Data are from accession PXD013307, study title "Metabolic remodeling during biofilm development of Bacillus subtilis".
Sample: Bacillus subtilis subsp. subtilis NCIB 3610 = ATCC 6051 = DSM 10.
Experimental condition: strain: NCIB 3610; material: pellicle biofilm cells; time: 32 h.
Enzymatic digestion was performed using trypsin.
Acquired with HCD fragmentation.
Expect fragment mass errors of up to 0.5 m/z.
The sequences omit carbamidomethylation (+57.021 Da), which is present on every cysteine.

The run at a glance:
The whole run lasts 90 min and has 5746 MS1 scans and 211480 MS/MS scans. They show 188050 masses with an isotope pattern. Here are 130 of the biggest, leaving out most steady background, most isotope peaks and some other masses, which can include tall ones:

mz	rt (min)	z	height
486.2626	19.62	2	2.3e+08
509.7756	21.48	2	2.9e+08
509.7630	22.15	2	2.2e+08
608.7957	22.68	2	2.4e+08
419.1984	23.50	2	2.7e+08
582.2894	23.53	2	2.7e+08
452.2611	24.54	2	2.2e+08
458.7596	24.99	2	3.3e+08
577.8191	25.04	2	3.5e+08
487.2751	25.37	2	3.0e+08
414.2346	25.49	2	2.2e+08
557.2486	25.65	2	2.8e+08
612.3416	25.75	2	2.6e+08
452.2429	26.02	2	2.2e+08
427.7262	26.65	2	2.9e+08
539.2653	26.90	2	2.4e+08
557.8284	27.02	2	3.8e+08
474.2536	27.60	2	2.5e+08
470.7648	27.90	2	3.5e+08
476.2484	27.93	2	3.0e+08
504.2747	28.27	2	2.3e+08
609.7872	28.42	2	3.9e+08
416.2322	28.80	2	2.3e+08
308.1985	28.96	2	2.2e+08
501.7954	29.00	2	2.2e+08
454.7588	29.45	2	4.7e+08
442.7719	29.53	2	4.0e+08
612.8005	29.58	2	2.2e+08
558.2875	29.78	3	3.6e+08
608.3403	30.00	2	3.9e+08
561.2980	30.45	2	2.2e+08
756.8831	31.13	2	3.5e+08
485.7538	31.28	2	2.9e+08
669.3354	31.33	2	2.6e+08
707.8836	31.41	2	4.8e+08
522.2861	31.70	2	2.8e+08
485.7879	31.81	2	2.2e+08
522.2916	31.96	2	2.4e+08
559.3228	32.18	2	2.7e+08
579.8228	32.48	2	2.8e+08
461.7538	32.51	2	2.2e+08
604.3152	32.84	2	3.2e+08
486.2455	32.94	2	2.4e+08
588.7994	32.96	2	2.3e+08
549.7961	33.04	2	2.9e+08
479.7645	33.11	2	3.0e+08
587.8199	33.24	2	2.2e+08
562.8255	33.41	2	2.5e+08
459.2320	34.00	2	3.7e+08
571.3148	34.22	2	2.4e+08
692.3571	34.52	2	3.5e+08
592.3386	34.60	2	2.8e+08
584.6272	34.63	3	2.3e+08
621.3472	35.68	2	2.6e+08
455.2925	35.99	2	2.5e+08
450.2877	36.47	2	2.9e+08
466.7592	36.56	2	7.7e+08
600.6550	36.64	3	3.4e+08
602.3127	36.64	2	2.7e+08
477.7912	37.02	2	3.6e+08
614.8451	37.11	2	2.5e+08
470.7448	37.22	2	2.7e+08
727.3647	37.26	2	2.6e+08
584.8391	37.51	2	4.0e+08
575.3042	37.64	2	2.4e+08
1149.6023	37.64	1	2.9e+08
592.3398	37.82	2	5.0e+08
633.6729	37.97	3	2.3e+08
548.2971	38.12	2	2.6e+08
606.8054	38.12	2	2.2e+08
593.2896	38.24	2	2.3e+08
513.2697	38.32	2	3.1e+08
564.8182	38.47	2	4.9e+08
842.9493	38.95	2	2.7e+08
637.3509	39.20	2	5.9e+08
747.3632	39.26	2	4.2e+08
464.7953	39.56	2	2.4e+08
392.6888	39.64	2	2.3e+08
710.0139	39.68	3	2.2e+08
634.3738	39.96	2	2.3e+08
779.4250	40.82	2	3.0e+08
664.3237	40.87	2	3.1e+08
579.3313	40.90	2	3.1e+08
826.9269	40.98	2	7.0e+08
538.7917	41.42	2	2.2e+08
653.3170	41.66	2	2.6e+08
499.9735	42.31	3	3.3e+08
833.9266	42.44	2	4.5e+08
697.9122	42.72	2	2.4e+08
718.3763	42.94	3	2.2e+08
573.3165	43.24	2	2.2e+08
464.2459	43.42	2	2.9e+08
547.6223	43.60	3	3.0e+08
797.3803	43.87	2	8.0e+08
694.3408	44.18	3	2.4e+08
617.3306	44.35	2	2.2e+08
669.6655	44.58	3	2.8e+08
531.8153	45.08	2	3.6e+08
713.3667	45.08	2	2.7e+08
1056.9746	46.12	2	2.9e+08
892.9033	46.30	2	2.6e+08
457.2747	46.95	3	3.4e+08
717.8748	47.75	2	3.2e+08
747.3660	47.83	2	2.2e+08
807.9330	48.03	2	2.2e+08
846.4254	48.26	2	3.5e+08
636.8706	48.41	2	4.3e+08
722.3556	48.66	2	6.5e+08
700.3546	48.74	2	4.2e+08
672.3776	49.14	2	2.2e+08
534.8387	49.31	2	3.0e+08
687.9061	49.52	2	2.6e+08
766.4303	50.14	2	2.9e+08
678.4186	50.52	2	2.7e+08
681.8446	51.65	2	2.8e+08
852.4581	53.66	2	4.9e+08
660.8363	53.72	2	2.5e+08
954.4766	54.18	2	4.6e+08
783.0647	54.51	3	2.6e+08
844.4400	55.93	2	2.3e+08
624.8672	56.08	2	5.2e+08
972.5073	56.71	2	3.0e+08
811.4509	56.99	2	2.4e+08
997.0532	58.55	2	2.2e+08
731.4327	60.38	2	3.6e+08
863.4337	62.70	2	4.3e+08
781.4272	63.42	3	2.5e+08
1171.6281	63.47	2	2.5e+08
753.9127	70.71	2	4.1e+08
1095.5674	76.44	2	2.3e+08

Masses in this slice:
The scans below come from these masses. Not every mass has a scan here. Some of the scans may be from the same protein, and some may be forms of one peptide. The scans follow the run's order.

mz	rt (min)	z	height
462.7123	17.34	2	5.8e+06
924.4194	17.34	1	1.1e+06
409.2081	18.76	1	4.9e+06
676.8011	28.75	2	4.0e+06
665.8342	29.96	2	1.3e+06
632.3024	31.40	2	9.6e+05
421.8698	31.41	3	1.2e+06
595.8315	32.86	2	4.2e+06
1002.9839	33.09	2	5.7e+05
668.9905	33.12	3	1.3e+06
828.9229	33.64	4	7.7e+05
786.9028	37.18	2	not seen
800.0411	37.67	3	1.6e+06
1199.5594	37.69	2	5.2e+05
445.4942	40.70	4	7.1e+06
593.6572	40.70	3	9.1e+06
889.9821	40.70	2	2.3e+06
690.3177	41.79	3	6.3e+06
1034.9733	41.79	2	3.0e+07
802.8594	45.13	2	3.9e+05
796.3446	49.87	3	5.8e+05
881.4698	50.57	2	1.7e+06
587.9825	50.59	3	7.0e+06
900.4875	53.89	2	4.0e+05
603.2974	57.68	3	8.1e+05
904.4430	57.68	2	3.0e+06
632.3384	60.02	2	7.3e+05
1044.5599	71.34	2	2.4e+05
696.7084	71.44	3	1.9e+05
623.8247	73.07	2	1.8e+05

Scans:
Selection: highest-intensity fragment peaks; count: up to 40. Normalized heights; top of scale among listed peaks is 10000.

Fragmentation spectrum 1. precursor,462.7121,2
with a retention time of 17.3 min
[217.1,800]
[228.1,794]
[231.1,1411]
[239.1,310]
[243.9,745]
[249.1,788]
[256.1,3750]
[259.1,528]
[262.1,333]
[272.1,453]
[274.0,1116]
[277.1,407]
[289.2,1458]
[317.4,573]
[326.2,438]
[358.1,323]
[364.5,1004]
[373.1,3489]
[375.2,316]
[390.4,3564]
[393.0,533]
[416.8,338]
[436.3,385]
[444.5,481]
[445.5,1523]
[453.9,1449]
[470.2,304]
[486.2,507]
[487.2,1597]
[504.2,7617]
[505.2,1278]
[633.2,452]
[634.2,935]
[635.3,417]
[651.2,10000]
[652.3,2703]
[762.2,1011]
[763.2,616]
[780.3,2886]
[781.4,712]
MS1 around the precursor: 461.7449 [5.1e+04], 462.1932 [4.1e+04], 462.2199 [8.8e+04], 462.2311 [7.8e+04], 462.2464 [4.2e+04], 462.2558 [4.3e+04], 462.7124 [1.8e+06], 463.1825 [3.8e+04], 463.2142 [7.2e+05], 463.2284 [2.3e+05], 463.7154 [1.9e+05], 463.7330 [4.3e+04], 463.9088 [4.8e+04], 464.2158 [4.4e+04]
Peak annotations: 256.1 b3-H2O | 272.1 y2-NH3 | 274.0 b3 | 289.2 y2 | 326.2 y5++ | 390.4 y6++ or y3 | 453.9 precursor-H2O++ | 486.2 y4-H2O | 487.2 y4-NH3 | 504.2 y4 | 505.2 y4 M+1 | 633.2 y5-H2O | 634.2 y5-NH3 | 635.3 y5-NH3 M+1 | 651.2 y5 | 652.3 y5 M+1 | 762.2 y6-H2O | 763.2 y6-H2O M+1 | 780.3 y6 | 781.4 y6 M+1
Plausible peptides:
#1 GSEFNTNR, high
Source protein: Immunity protein YxxD (yxxD, P40737)

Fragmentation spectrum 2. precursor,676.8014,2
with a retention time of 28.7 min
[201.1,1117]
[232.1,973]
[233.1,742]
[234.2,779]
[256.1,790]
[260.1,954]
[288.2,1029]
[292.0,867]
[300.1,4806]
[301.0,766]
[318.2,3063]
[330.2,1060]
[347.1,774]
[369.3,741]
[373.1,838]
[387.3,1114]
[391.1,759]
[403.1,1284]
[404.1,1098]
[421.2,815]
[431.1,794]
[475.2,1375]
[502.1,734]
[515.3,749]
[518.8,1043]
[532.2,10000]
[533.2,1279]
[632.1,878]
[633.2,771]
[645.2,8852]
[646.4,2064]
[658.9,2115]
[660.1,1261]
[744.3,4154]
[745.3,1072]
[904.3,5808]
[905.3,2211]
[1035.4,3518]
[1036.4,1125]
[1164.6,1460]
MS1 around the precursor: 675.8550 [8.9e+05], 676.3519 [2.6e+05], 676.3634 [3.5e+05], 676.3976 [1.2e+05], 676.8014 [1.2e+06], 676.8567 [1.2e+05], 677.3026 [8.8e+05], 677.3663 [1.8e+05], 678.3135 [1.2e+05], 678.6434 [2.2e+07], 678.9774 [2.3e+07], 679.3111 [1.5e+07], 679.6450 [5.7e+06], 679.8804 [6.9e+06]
Peak annotations: 300.1 b3-H2O | 318.2 b3 | 404.1 y3 | 421.2 a4 | 431.1 b4-H2O | 475.2 y4 | 515.3 y5-NH3 | 532.2 y5 | 533.2 y5 M+1 | 645.2 y6 | 646.4 y6 M+1 | 744.3 y7 | 745.3 y7 M+1 | 904.3 y8 | 905.3 y8 M+1 | 1035.4 y9 | 1036.4 y9 M+1 | 1164.6 y10
Plausible peptides:
#1 STEMCVIGANDR, high
Source protein: Nucleoside triphosphate/diphosphate phosphatase (ygaC, Q796Z1)

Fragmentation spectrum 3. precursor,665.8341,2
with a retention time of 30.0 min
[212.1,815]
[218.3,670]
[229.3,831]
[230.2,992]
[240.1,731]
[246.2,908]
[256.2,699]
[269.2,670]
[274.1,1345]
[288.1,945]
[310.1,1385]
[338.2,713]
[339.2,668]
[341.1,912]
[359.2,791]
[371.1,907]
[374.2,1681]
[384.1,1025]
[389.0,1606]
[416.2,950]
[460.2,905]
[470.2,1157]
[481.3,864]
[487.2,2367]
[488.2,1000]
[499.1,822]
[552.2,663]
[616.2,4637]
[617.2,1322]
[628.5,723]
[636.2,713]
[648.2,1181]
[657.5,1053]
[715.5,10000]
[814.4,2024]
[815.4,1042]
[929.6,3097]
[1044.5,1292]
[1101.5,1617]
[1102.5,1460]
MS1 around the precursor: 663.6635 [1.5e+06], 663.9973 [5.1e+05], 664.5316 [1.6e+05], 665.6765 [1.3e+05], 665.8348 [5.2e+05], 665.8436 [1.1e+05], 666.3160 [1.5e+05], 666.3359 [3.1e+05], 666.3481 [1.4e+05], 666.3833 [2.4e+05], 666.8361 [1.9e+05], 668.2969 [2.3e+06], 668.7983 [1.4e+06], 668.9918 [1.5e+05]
Peak annotations: 212.1 b3-H2O | 230.2 b3 | 246.2 y2 | 269.2 b4-H2O | 374.2 y3 | 384.1 b5-H2O | 470.2 y4-NH3 | 487.2 y4 | 488.2 y4 M+1 | 499.1 b6-H2O | 616.2 b7 or y5 | 628.5 y12-H2O++ | 715.5 y6 | 814.4 y7 | 815.4 y7 M+1 | 929.6 y8 | 1044.5 y9 | 1101.5 y10
Plausible peptides:
#1 GATGDDVVELQAR, high
Source protein: Spore cortex-lytic enzyme (sleB, P50739)

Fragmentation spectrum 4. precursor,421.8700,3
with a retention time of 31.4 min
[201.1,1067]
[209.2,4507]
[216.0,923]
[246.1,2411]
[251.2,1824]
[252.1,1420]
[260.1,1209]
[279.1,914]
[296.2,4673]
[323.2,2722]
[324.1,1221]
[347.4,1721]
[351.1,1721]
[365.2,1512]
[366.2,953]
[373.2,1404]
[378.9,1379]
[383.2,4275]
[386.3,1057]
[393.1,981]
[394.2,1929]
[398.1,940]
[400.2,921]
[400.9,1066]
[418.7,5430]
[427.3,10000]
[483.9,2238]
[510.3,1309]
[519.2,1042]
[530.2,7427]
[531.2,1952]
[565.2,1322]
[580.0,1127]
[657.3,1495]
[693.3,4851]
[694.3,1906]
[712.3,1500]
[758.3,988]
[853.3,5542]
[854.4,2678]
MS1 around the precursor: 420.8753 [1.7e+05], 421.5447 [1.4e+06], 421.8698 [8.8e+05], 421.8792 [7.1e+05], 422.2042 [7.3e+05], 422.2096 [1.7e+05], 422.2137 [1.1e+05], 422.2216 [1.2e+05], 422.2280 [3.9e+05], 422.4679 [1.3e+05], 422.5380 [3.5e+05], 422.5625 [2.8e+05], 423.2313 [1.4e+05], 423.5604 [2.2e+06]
Peak annotations: 246.1 y2 | 347.4 y5++ | 383.2 y3 | 427.3 y6++ | 483.9 y7++ | 519.2 y8++ | 530.2 y4 | 531.2 y4 M+1 | 693.3 y5 | 694.3 y5 M+1 | 853.3 y6 | 854.4 y6 M+1
Plausible peptides:
#1 EPAICYFHAR, high
Source protein: Nucleoside triphosphate/diphosphate phosphatase (ygaC, Q796Z1)

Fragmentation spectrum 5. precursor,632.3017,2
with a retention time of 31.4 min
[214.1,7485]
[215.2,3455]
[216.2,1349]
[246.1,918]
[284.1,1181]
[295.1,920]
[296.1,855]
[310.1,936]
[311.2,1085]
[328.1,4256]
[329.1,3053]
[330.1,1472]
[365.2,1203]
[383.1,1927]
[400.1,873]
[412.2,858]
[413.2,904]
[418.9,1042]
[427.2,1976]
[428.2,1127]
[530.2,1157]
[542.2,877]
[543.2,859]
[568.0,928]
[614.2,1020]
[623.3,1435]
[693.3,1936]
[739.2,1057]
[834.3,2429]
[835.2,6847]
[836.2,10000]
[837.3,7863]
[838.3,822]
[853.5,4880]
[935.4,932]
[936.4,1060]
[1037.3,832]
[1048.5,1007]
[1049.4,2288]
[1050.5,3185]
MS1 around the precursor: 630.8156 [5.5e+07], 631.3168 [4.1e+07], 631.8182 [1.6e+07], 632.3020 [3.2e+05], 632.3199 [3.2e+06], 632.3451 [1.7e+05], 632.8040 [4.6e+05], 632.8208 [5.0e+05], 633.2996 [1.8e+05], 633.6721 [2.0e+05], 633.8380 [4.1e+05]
Same neutral mass as scan 4, at another charge and at about the same time. The peaks in common include scan 4's y2, y3, y4, y5, y6 and y6++.
Peak annotations: 246.1 y2 | 365.2 y3-H2O | 383.1 y3 | 427.2 y6++ | 530.2 y4 | 568.0 y9++ | 623.3 precursor-H2O++ | 693.3 y5 | 853.5 y6 | 1037.3 y8
Plausible peptides:
#1 EPAICYFHAR, high
Source protein: Nucleoside triphosphate/diphosphate phosphatase (ygaC, Q796Z1)

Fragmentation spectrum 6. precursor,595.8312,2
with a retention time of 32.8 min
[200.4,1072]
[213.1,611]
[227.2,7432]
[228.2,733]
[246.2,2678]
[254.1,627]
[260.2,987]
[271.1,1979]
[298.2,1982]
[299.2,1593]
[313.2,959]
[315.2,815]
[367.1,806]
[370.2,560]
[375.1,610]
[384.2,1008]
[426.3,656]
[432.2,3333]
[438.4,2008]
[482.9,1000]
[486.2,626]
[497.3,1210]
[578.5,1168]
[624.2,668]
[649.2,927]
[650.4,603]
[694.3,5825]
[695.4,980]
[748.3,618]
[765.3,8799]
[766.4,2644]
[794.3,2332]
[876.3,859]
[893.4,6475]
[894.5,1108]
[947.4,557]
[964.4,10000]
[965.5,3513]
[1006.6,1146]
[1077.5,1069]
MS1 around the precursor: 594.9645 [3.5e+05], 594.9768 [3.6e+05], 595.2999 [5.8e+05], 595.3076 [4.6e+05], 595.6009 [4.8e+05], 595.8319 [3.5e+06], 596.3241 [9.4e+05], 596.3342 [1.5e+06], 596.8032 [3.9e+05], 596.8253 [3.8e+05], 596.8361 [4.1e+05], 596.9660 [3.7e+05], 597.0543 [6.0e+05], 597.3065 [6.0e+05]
Peak annotations: 227.2 b2 | 246.2 y2 | 298.2 b3 | 375.1 y3 | 426.3 b4 | 432.2 y4 | 438.4 y8-H2O++ | 482.9 y9++ | 497.3 b5 | 694.3 y6 | 695.4 y6 M+1 | 748.3 y7-NH3 | 765.3 y7 | 766.4 y7 M+1 | 893.4 y8 | 894.5 y8 M+1 | 947.4 y9-NH3 | 964.4 y9 | 965.5 y9 M+1 | 1077.5 y10
Plausible peptides:
#1 LLAQAVYGEAR, high
Source protein: Spore cortex-lytic enzyme (sleB, P50739)

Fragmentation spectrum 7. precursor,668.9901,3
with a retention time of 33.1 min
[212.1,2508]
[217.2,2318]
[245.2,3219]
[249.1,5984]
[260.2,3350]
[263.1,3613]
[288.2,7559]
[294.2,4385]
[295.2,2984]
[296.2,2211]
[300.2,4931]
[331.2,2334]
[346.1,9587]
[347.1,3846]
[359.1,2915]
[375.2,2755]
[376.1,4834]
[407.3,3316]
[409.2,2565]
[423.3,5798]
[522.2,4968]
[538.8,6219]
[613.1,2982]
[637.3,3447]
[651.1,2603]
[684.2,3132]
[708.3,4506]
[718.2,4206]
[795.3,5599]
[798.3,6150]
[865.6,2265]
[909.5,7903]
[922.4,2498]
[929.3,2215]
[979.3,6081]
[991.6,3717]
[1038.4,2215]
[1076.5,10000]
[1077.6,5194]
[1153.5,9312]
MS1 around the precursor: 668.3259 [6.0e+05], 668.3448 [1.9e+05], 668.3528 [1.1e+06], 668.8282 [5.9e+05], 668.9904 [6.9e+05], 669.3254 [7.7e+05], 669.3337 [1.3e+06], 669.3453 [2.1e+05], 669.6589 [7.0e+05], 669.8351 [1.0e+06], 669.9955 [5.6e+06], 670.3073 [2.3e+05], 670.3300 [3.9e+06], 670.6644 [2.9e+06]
Peak annotations: 288.2 y2 | 538.8 y10++ | 613.1 b6 or y5-H2O | 684.2 b7 | 718.2 y6 | 798.3 b8 | 865.6 y7 or y17-H2O++ | 922.4 y8 | 929.3 b9 | 979.3 y9 | 1076.5 y10 | 1077.6 y10 M+1
Plausible peptides:
#1 KQDAVAANMPGGFSNNDIR, high
Source protein: Spore cortex-lytic enzyme (sleB, P50739)

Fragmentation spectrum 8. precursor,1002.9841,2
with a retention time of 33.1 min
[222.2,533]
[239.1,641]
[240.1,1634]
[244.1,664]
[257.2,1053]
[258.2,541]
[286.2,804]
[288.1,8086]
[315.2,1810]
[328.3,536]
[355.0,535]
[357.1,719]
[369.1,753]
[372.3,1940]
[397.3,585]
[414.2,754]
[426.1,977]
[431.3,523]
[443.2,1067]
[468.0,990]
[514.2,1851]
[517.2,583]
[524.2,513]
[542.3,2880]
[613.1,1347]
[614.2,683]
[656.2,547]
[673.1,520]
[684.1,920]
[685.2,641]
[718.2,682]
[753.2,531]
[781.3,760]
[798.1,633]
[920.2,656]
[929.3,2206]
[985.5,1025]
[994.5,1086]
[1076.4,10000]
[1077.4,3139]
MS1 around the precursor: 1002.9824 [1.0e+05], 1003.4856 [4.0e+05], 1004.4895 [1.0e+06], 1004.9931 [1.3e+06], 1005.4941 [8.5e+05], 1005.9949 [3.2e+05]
Same neutral mass as scan 7, in a different charge state and at about the same time. Shared peaks include that scan's b7, b8, b9, y2, y6 and y10.
Peak annotations: 239.1 b2-H2O | 240.1 b2-NH3 | 257.2 b2 | 288.1 y2 | 355.0 b3-NH3 | 372.3 b3 | 426.1 b4-NH3 | 443.2 b4 | 514.2 a5 | 517.2 y4 | 524.2 b5-H2O | 542.3 b5 | 613.1 b6 or y5-H2O | 656.2 a7 | 684.1 b7 | 718.2 y6 | 781.3 b8-NH3 | 798.1 b8 | 929.3 b9 | 1076.4 y10 | 1077.4 y10 M+1
Plausible peptides:
#1 KQDAVAANMPGGFSNNDIR, high
Source protein: Spore cortex-lytic enzyme (sleB, P50739)

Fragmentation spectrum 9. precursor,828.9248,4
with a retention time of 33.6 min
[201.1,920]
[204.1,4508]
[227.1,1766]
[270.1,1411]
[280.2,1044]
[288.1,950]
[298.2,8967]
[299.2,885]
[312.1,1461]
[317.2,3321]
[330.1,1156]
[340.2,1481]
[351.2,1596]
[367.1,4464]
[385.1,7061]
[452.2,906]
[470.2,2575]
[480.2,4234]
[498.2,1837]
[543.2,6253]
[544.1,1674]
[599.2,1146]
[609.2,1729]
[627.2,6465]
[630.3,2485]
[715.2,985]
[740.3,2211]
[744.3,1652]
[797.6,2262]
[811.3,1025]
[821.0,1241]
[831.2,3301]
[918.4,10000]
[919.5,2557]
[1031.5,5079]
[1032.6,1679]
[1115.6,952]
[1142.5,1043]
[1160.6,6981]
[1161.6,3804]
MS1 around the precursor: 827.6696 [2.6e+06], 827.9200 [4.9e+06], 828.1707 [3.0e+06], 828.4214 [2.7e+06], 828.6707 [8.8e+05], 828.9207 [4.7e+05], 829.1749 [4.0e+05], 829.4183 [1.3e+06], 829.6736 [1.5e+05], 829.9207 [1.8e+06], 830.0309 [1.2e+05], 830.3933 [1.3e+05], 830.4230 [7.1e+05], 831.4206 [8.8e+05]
Peak annotations: nothing assigned
Plausible peptides: no peptide assigned

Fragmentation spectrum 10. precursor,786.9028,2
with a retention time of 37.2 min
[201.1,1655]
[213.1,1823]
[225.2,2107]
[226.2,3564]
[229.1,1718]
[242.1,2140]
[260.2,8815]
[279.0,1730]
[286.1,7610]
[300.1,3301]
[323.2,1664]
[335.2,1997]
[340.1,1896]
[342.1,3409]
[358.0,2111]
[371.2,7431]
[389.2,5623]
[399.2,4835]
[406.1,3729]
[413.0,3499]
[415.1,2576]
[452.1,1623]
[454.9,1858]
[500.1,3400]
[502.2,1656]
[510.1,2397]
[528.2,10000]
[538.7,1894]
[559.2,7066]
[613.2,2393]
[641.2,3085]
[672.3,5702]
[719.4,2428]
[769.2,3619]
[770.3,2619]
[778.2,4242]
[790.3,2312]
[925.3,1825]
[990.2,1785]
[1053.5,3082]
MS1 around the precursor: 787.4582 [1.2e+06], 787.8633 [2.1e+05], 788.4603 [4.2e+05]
Peak annotations: 226.2 b2 | 260.2 y2-H2O | 323.2 b3-H2O | 335.2 y3 | 406.1 y4 | 452.1 b4-H2O | 719.4 y7 | 778.2 precursor-H2O++ | 790.3 y8 | 925.3 b9
Plausible peptides:
#1 KPDEIAEAAIEAGMK, high
Source protein: Uncharacterized transporter YrhG (yrhG, O05399)

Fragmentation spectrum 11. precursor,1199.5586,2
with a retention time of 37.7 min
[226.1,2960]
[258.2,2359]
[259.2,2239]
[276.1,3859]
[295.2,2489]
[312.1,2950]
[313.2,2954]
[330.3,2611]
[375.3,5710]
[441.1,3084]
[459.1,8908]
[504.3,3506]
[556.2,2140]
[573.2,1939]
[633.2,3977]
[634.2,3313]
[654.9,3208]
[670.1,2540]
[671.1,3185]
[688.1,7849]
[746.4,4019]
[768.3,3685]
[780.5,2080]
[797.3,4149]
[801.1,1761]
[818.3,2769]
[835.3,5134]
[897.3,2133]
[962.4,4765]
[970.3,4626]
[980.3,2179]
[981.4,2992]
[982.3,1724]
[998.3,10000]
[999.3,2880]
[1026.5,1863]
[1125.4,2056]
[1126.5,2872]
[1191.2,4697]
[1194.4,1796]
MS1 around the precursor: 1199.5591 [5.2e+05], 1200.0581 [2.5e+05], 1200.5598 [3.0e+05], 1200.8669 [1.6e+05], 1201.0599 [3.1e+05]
Peak annotations: 276.1 y2 | 312.1 b3-H2O | 313.2 b3-NH3 | 330.3 b3 | 375.3 y3 | 441.1 b4-H2O | 459.1 b4 | 504.3 y4 | 556.2 b5-NH3 | 573.2 b5 | 633.2 y5 | 654.9 b11++ | 688.1 b6 | 746.4 y6 | 818.3 b7-NH3 | 835.3 b7 | 962.4 y8 | 970.3 y16++ or a8 | 980.3 b8-H2O | 981.4 b8-NH3 | 982.3 b8-NH3 M+1 | 998.3 b8 | 999.3 b8 M+1 | 1126.5 b19++ | 1194.4 b10
Plausible peptides:
#1 SNKENDFYPVNQSEIEEVEK, high
Source protein: Immunity protein YxxD (yxxD, P40737)

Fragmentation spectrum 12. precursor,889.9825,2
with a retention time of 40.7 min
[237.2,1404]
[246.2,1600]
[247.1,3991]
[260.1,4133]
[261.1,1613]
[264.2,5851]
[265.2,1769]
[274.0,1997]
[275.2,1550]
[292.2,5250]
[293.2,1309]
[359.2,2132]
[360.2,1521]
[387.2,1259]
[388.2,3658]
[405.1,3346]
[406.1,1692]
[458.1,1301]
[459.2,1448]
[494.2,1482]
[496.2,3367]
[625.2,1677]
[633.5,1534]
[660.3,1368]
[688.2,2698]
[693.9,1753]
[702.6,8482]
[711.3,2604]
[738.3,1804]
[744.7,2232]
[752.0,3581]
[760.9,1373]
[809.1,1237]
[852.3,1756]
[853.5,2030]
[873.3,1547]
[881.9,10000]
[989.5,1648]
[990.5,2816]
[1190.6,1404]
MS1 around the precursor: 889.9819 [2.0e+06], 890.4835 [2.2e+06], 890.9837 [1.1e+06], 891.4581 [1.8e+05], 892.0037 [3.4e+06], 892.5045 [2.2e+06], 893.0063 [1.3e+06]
Peak annotations: 260.1 y2 | 264.2 a2 | 274.0 b2-H2O | 292.2 b2 | 359.2 y3 | 387.2 b3-H2O | 388.2 b3-NH3 | 405.1 b3 | 458.1 b4-H2O | 459.2 b4-NH3 | 496.2 y4 | 625.2 y5 | 660.3 b6-NH3 | 738.3 y6 | 744.7 y13++ | 852.3 y7 | 881.9 precursor-NH3++ | 989.5 y8
Plausible peptides:
#1 QYLANSLHNIEHVLK, high
Source protein: SPbeta prophage-derived glycosyltransferase SunS (sunS, O31986)

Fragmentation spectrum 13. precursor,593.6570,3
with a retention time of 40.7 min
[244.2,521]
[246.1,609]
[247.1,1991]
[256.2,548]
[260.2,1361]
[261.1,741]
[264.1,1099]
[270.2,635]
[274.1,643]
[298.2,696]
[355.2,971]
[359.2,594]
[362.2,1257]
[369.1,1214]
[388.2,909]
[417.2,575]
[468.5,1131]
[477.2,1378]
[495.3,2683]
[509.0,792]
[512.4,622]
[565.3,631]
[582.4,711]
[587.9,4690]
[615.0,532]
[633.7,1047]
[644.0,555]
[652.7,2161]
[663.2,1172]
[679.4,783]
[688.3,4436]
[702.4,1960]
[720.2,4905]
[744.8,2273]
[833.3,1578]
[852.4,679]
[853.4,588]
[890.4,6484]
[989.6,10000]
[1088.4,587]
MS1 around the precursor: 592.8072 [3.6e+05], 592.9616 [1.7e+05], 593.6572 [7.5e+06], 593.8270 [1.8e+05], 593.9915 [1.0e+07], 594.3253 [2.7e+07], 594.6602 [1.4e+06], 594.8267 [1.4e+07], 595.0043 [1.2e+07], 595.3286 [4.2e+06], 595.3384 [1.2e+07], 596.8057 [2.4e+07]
Same neutral mass as scan 12, in a different charge state and at about the same time. The peaks in common include that scan's y2, y3, y7, y8 and y13++.
Peak annotations: 260.2 y2 | 264.1 a2 | 274.1 b2-H2O | 359.2 y3 | 388.2 b3-NH3 | 495.3 y8++ | 512.4 b9-H2O++ | 587.9 precursor-H2O+++ | 633.7 b11-H2O++ or b11-NH3++ | 652.7 y11++ | 688.3 y12++ | 744.8 y13++ | 852.4 y7 | 989.6 y8
Plausible peptides:
#1 QYLANSLHNIEHVLK, high
Source protein: SPbeta prophage-derived glycosyltransferase SunS (sunS, O31986)

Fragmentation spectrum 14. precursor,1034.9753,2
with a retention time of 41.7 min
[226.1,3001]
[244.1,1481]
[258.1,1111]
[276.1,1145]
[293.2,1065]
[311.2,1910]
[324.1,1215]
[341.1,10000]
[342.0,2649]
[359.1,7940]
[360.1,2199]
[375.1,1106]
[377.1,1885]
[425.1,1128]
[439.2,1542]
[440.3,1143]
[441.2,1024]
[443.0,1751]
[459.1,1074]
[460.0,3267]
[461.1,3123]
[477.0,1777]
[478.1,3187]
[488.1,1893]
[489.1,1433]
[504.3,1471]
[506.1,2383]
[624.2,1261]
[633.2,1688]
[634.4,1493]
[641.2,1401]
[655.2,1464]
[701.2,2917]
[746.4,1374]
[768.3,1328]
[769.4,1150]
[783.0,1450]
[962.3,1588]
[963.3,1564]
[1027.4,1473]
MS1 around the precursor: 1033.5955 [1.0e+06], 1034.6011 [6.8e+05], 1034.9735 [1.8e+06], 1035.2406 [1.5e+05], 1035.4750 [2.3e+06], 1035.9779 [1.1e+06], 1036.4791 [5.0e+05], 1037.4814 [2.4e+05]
Compared with scan 11, this peptide measures about 329.17 Da lighter. The peaks in common include that scan's y2, y3, y4, y5 and y6. Moved by the same mass: that scan's b5 to 244.1 (b2 here), b6 to 359.1 (b3 here), b7 to 506.1 (b4 here).
Peak annotations: 226.1 b2-H2O | 244.1 b2 | 258.1 y2-H2O | 276.1 y2 | 341.1 b3-H2O | 359.1 b3 | 360.1 b3 M+1 | 375.1 y3 | 478.1 a4 | 488.1 b4-H2O | 504.3 y4 | 506.1 b4 | 633.2 y5 | 641.2 a5 | 746.4 y6 | 962.3 y8 or b8-NH3
Plausible peptides:
#1 ENDFYPVNQSEIEEVEK, high
Source protein: Immunity protein YxxD (yxxD, P40737)

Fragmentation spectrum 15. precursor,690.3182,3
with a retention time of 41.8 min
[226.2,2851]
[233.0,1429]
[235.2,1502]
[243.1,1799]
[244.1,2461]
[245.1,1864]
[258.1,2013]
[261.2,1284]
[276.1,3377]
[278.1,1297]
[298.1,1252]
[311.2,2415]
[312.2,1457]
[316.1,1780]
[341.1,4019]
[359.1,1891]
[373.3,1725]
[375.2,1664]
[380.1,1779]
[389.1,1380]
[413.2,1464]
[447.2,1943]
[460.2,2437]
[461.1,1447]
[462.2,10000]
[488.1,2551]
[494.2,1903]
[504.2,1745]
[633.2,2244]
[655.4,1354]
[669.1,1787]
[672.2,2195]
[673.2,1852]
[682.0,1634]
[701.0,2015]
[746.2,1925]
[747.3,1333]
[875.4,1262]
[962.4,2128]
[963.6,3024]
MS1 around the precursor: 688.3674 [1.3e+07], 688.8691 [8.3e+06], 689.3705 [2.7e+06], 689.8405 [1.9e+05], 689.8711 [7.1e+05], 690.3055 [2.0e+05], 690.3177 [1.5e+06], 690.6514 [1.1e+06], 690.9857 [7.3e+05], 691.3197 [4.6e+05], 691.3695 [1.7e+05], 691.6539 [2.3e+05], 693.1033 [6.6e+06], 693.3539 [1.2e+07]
Same neutral mass as scan 14, in a different charge state and at about the same time. Recurring here: scan 14's b2, b3, y2, y3, y4, y5 and y6.
Peak annotations: 244.1 b2 | 258.1 y2-H2O | 276.1 y2 | 341.1 b3-H2O | 359.1 b3 | 375.2 y3 | 488.1 b4-H2O | 504.2 y4 | 633.2 y5 | 669.1 b5 | 701.0 y12++ | 746.2 y6 | 875.4 y7 | 962.4 y8
Plausible peptides:
#1 ENDFYPVNQSEIEEVEK, high
Source protein: Immunity protein YxxD (yxxD, P40737)

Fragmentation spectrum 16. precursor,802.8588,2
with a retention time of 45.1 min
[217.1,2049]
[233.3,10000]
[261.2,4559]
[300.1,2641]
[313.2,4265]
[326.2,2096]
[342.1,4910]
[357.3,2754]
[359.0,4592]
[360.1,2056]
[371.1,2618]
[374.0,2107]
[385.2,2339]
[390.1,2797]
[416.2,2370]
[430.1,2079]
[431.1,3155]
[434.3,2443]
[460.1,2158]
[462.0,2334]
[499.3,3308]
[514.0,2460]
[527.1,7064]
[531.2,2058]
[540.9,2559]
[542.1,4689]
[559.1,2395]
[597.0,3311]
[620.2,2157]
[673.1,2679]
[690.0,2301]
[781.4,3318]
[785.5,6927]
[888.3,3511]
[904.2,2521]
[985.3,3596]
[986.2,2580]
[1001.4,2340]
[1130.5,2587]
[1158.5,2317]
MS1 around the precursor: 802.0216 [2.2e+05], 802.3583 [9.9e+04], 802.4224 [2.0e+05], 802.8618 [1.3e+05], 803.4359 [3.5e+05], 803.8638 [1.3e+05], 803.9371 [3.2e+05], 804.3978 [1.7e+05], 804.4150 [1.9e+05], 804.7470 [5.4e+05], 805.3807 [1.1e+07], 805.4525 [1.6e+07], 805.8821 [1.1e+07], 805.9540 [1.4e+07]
Peak annotations: nothing assigned
Plausible peptides: none found

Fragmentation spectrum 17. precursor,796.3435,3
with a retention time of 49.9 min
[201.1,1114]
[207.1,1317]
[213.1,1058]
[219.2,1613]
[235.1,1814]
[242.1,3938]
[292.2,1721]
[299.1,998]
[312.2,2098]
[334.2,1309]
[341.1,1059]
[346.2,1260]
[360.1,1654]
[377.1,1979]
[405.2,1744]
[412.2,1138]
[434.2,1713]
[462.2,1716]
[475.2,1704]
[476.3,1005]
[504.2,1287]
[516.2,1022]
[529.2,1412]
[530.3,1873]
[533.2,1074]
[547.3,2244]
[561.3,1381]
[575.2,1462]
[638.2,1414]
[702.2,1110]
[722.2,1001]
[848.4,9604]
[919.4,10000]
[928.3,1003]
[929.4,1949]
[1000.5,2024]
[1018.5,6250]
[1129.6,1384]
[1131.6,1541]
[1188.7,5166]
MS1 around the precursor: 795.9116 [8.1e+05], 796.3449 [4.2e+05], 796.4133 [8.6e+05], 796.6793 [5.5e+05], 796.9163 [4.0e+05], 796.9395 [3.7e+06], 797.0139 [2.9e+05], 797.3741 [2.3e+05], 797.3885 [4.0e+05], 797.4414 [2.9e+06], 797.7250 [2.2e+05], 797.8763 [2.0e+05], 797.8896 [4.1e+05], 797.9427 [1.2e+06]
Peak annotations: 219.2 a2 | 312.2 y2 | 475.2 y7++ | 848.4 y13++
Plausible peptides:
#1 VFPDMTYNILDEDEYDDHR, low
Source protein: Nucleoside triphosphate/diphosphate phosphatase (ygaC, Q796Z1), if the peptide is right

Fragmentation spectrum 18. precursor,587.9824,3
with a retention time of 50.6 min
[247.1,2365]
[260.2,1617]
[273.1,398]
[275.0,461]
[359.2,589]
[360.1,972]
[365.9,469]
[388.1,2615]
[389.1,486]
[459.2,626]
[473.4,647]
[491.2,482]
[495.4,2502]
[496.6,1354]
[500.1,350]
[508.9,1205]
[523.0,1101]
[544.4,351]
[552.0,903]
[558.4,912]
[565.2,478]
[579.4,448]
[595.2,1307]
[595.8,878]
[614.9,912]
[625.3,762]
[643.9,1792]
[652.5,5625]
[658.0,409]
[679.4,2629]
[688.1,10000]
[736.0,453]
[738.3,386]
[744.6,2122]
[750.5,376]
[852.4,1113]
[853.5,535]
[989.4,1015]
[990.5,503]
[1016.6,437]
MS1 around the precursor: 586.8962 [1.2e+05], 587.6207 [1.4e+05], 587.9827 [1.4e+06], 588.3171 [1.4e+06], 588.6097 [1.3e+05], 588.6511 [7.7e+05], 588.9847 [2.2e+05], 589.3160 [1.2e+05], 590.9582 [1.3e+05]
Against scan 13, this peptide measures about 17.02 Da lighter. The peaks in common include scan 13's y2, y3, y7, y8, y8++, y11++, y12++ and y13++.
Peak annotations: 247.1 a2 | 260.2 y2 | 275.0 b2 | 359.2 y3 | 360.1 a3 | 388.1 b3 | 389.1 b3 M+1 | 459.2 b4 | 495.4 y8++ | 552.0 y9++ | 595.2 y10++ | 625.3 y5 | 652.5 y11++ | 688.1 y12++ | 738.3 y6 | 744.6 y13++ | 852.4 y7 | 853.5 y7 M+1 | 989.4 y8 | 990.5 y8 M+1
Plausible peptides:
#1 (-17.03)-QYLANSLHNIEHVLK, high
Source protein: SPbeta prophage-derived glycosyltransferase SunS (sunS, O31986)

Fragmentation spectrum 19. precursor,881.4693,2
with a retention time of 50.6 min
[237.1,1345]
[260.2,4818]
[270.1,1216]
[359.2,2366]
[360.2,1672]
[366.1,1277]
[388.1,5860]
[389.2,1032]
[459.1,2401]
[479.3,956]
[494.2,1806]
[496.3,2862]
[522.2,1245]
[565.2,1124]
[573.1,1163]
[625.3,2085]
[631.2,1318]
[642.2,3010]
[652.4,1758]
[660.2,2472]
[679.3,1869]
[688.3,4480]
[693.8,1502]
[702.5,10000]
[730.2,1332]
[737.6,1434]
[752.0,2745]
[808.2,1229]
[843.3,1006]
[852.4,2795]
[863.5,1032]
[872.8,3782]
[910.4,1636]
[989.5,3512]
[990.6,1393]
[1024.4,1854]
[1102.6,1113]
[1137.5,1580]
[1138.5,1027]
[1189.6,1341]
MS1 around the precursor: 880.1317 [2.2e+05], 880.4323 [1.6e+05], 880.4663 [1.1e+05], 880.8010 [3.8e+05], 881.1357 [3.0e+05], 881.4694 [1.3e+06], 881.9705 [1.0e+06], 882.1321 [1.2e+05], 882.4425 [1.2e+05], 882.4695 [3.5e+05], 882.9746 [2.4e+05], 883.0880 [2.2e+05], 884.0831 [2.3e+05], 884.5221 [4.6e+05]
The same neutral mass as scan 18, at another charge and at about the same time. Recurring here: that scan's b4, y2, y3, y5, y7, y8, y11++ and y12++.
Peak annotations: 260.2 y2 | 359.2 y3 | 388.1 b3 | 389.2 b3 M+1 | 459.1 b4 | 479.3 y4-NH3 | 496.3 y4 | 573.1 b5 | 625.3 y5 | 642.2 b6-H2O | 652.4 y11++ | 660.2 b6 | 688.3 y12++ | 702.5 b12++ | 752.0 b13++ | 852.4 y7 | 872.8 precursor-H2O++ | 910.4 b8 | 989.5 y8 | 990.6 y8 M+1 | 1024.4 b9 | 1102.6 y9 | 1137.5 b10 | 1138.5 b10 M+1 | 1189.6 y10
Plausible peptides:
#1 (-17.03)-QYLANSLHNIEHVLK, high
Source protein: SPbeta prophage-derived glycosyltransferase SunS (sunS, O31986)

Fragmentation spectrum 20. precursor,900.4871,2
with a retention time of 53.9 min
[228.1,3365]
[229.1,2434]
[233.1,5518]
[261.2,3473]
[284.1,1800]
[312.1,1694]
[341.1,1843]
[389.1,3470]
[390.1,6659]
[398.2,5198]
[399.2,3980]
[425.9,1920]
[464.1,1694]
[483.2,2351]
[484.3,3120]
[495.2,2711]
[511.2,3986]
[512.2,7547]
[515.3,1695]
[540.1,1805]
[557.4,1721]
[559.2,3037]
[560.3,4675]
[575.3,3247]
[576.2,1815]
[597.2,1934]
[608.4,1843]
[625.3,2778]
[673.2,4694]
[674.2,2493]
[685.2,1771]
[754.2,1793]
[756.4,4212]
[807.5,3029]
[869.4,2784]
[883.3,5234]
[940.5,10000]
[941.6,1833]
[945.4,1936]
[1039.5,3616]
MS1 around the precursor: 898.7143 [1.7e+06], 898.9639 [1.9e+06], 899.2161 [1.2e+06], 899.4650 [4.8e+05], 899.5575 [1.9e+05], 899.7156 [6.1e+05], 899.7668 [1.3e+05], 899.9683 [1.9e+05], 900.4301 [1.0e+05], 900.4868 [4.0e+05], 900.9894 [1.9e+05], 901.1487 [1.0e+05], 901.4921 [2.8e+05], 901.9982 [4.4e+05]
Peak annotations: 284.1 b3 | 515.3 y4 | 597.2 y5-NH3 | 685.2 y6 | 756.4 y7 | 807.5 y15++ | 869.4 y8 | 940.5 y9 | 941.6 y9 M+1 | 1039.5 y10
Plausible peptides:
#1 GEPYEGQVAIAAVILNR, high
Source protein: Spore cortex-lytic enzyme (sleB, P50739)

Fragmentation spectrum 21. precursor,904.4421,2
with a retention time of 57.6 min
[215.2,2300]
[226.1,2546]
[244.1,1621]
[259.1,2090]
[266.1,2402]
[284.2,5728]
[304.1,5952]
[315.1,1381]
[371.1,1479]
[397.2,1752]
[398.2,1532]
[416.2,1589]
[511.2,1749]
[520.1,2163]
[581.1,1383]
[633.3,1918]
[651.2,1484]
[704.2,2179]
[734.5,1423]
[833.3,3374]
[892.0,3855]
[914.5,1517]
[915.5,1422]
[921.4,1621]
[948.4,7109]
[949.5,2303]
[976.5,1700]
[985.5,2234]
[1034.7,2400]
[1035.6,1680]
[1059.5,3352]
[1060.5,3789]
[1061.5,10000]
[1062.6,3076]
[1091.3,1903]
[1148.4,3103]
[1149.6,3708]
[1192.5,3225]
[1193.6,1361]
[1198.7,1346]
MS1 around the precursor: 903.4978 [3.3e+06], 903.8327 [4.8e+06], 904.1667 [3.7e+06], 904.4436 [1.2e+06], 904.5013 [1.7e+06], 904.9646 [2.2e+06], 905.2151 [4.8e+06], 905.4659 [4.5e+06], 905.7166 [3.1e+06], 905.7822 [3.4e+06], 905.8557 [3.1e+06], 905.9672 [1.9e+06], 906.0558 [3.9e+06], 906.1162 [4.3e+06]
Peak annotations: 215.2 b2 | 284.2 b3-H2O | 304.1 y2 | 397.2 b4-H2O | 520.1 y4 | 633.3 y5 | 704.2 y6 | 833.3 y7 | 948.4 y8 | 949.5 y8 M+1 | 1061.5 y9 | 1062.6 y9 M+1 | 1192.5 y10 | 1193.6 y10 M+1
Plausible peptides:
#1 LTSLSNMIDEALTDER, high
Source protein: SPbeta prophage-derived glycosyltransferase SunS (sunS, O31986)

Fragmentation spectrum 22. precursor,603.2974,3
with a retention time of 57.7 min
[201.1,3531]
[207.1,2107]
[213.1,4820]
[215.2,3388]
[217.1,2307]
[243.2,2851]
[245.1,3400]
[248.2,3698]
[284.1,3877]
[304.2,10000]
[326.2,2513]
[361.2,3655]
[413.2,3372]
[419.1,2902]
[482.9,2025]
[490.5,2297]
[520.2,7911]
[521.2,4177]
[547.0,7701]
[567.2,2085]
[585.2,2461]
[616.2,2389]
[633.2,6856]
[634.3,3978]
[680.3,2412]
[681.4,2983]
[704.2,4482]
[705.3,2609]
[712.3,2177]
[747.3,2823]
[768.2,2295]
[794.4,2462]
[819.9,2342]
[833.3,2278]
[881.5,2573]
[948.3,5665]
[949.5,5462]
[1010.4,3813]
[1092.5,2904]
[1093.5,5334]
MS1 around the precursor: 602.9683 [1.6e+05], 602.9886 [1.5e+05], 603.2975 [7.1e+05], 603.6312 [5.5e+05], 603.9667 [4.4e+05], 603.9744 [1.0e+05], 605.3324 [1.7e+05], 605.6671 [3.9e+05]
The same neutral mass as scan 21, in a different charge state and at about the same time. Recurring here: scan 21's b2, y2, y4, y5, y6, y7 and y8.
Peak annotations: 215.2 b2 | 284.1 b3-H2O | 304.2 y2 | 419.1 y3 | 520.2 y4 | 616.2 b6 | 633.2 y5 | 704.2 y6 | 705.3 y6 M+1 | 747.3 b7 | 833.3 y7 | 948.3 y8
Plausible peptides:
#1 LTSLSNMIDEALTDER, high
Source protein: SPbeta prophage-derived glycosyltransferase SunS (sunS, O31986)

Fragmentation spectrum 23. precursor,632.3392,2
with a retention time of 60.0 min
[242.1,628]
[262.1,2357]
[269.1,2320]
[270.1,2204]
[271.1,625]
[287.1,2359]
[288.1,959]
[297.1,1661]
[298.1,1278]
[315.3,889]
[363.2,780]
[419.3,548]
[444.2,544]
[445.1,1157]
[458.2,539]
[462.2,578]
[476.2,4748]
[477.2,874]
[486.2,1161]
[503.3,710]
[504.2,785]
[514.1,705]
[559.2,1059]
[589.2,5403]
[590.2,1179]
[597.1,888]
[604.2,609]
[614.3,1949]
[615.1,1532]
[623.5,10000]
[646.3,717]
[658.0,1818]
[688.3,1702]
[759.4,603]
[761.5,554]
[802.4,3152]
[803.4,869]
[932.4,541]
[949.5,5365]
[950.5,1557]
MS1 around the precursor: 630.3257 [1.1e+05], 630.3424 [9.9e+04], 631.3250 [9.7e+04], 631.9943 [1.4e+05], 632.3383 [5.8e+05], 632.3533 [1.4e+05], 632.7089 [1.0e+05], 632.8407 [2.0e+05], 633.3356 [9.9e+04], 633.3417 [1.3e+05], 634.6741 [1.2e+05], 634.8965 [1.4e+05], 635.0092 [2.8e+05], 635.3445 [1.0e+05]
Peak annotations: 287.1 a2 | 288.1 y2 | 297.1 b2-H2O | 419.3 y3 | 444.2 b3-H2O | 445.1 b3-NH3 | 458.2 y4-H2O | 462.2 b3 | 476.2 y4 | 477.2 y4 M+1 | 559.2 b4-NH3 | 589.2 y5 | 590.2 y5 M+1 | 623.5 precursor-H2O++ | 688.3 y6 | 802.4 y7 | 803.4 y7 M+1 | 932.4 y8-NH3 | 949.5 y8 | 950.5 y8 M+1
Plausible peptides:
#1 QWFNVIGMLR, high
Source protein: Nucleoside triphosphate/diphosphate phosphatase (ygaC, Q796Z1)

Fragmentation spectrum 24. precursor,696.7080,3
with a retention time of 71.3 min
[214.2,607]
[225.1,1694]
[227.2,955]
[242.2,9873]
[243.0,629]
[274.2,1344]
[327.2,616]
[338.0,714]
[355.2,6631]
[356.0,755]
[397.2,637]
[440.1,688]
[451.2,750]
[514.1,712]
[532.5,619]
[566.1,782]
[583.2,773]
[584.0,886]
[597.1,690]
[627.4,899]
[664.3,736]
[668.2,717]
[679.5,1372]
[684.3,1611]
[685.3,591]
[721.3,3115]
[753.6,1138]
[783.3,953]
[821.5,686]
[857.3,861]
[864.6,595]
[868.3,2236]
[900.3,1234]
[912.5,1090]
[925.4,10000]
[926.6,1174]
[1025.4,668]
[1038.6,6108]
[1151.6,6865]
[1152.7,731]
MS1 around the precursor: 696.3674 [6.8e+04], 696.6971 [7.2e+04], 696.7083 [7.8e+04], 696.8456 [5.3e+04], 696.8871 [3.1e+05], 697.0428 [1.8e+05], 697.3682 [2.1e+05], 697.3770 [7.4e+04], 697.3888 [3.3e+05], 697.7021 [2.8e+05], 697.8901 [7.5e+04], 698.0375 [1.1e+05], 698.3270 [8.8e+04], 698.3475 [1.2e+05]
Peak annotations: 242.2 y2-H2O | 532.5 b9++ | 627.4 y5 | 668.2 y11++ | 684.3 y6 | 685.3 y6 M+1 | 753.6 b7 | 783.3 y7 | 900.3 b8 | 912.5 y8 | 1025.4 y9
Plausible peptides:
#1 LPSELVNFYLEVGYGFIK, fairly high
Source protein: Immunity protein YxxD (yxxD, P40737)

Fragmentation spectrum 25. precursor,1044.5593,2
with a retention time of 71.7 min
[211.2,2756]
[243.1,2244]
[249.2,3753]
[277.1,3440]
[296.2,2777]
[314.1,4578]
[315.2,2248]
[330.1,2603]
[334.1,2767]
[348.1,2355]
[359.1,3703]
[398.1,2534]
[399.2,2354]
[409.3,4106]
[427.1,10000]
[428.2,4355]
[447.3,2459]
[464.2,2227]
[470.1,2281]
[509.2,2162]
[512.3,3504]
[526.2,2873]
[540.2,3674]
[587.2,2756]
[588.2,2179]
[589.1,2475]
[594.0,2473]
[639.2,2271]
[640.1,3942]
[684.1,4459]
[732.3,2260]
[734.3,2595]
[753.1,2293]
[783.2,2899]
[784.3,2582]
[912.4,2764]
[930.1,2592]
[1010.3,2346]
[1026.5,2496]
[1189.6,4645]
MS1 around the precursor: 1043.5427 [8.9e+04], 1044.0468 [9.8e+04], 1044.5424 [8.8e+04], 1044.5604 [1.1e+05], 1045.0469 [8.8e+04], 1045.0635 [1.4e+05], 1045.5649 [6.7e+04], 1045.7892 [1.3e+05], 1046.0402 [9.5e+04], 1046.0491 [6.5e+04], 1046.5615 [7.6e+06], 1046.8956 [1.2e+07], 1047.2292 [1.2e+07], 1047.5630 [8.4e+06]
Same neutral mass as scan 24, in a different charge state and at about the same time. Recurring here: that scan's y6, y7 and y8.
Peak annotations: 211.2 b2 | 243.1 y2-NH3 | 409.3 b4-H2O | 427.1 b4 | 447.3 y4-NH3 | 464.2 y4 | 512.3 a5 | 540.2 b5 | 639.2 b6 | 684.1 y6 | 753.1 b7 | 783.2 y7 | 912.4 y8
Plausible peptides:
#1 LPSELVNFYLEVGYGFIK, high
Source protein: Immunity protein YxxD (yxxD, P40737)

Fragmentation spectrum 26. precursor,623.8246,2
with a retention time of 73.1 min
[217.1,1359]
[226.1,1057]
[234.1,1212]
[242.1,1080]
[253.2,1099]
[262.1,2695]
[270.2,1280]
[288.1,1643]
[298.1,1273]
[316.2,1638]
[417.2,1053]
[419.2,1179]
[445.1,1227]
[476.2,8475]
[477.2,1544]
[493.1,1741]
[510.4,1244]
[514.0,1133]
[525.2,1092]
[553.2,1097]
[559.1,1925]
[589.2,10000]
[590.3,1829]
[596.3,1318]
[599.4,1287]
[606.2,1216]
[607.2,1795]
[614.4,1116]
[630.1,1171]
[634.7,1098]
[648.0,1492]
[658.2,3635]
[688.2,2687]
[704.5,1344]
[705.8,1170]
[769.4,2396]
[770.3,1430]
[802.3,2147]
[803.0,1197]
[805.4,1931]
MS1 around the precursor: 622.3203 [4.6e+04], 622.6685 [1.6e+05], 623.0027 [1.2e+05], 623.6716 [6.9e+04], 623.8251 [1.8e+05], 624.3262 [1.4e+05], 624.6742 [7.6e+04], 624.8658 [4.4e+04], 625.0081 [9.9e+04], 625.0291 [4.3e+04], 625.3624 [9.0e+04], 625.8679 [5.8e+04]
Compared with scan 23, the neutral mass is about 17.03 Da lighter. Recurring here: that scan's y2, y3, y4, y5, y6 and y7. Shifted by that mass: that scan's b3 to 445.1.
Peak annotations: 270.2 a2 or y2-H2O | 288.1 y2 | 298.1 b2 | 417.2 a3 | 419.2 y3 | 445.1 b3 | 476.2 y4 | 477.2 y4 M+1 | 559.1 b4 | 589.2 y5 | 590.3 y5 M+1 | 658.2 b5 | 688.2 y6 | 802.3 y7
Plausible peptides:
#1 (-17.03)-QWFNVIGMLR, high
Source protein: Nucleoside triphosphate/diphosphate phosphatase (ygaC, Q796Z1)

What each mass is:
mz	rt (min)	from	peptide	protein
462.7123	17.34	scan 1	GSEFNTNR	yxxD
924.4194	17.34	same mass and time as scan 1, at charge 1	GSEFNTNR	yxxD
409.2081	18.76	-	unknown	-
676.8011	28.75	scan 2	STEMCVIGANDR	ygaC
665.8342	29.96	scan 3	GATGDDVVELQAR	sleB
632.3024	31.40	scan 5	EPAICYFHAR	ygaC
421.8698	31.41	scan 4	EPAICYFHAR	ygaC
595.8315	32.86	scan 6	LLAQAVYGEAR	sleB
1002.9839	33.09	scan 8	KQDAVAANMPGGFSNNDIR	sleB
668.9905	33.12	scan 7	KQDAVAANMPGGFSNNDIR	sleB
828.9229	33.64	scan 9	unknown	-
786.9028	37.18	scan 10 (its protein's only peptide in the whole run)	KPDEIAEAAIEAGMK	yrhG (rests on one peptide)
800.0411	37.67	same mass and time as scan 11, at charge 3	SNKENDFYPVNQSEIEEVEK	yxxD
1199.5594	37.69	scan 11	SNKENDFYPVNQSEIEEVEK	yxxD
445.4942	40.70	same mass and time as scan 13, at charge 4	QYLANSLHNIEHVLK	sunS
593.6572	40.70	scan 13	QYLANSLHNIEHVLK	sunS
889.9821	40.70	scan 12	QYLANSLHNIEHVLK	sunS
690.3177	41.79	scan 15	ENDFYPVNQSEIEEVEK	yxxD
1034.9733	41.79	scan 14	ENDFYPVNQSEIEEVEK	yxxD
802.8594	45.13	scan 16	unknown	-
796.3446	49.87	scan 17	VFPDMTYNILDEDEYDDHR (uncertain)	ygaC, if the peptide is right
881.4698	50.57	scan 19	(-17.03)-QYLANSLHNIEHVLK	sunS
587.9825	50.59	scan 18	(-17.03)-QYLANSLHNIEHVLK	sunS
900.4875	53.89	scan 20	GEPYEGQVAIAAVILNR	sleB
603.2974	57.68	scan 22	LTSLSNMIDEALTDER	sunS
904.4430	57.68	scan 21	LTSLSNMIDEALTDER	sunS
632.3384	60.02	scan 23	QWFNVIGMLR	ygaC
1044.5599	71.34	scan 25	LPSELVNFYLEVGYGFIK	yxxD
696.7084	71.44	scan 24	LPSELVNFYLEVGYGFIK	yxxD
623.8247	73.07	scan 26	(-17.03)-QWFNVIGMLR	ygaC

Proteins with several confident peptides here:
- Scans 1, 11, 14, 15, 24 and 25: 4 peptides of Immunity protein YxxD (yxxD, P40737). These scans cover residues 8-27 and 33-58 of its 147 residues.
- Scans 2, 4, 5, 23 and 26: 3 peptides of Nucleoside triphosphate/diphosphate phosphatase (ygaC, Q796Z1). These scans cover residues 33-44 and 59-78 of its 176 residues. Scan 17 may belong here too.
- Scans 3, 6, 7, 8 and 20: 4 peptides of Spore cortex-lytic enzyme (sleB, P50739). These scans cover residues 38-50 and 176-222 of its 305 residues.
- Scans 12, 13, 18, 19, 21 and 22: 2 peptides of SPbeta prophage-derived glycosyltransferase SunS (sunS, O31986). These scans cover residues 343-358 and 404-418 of its 422 residues.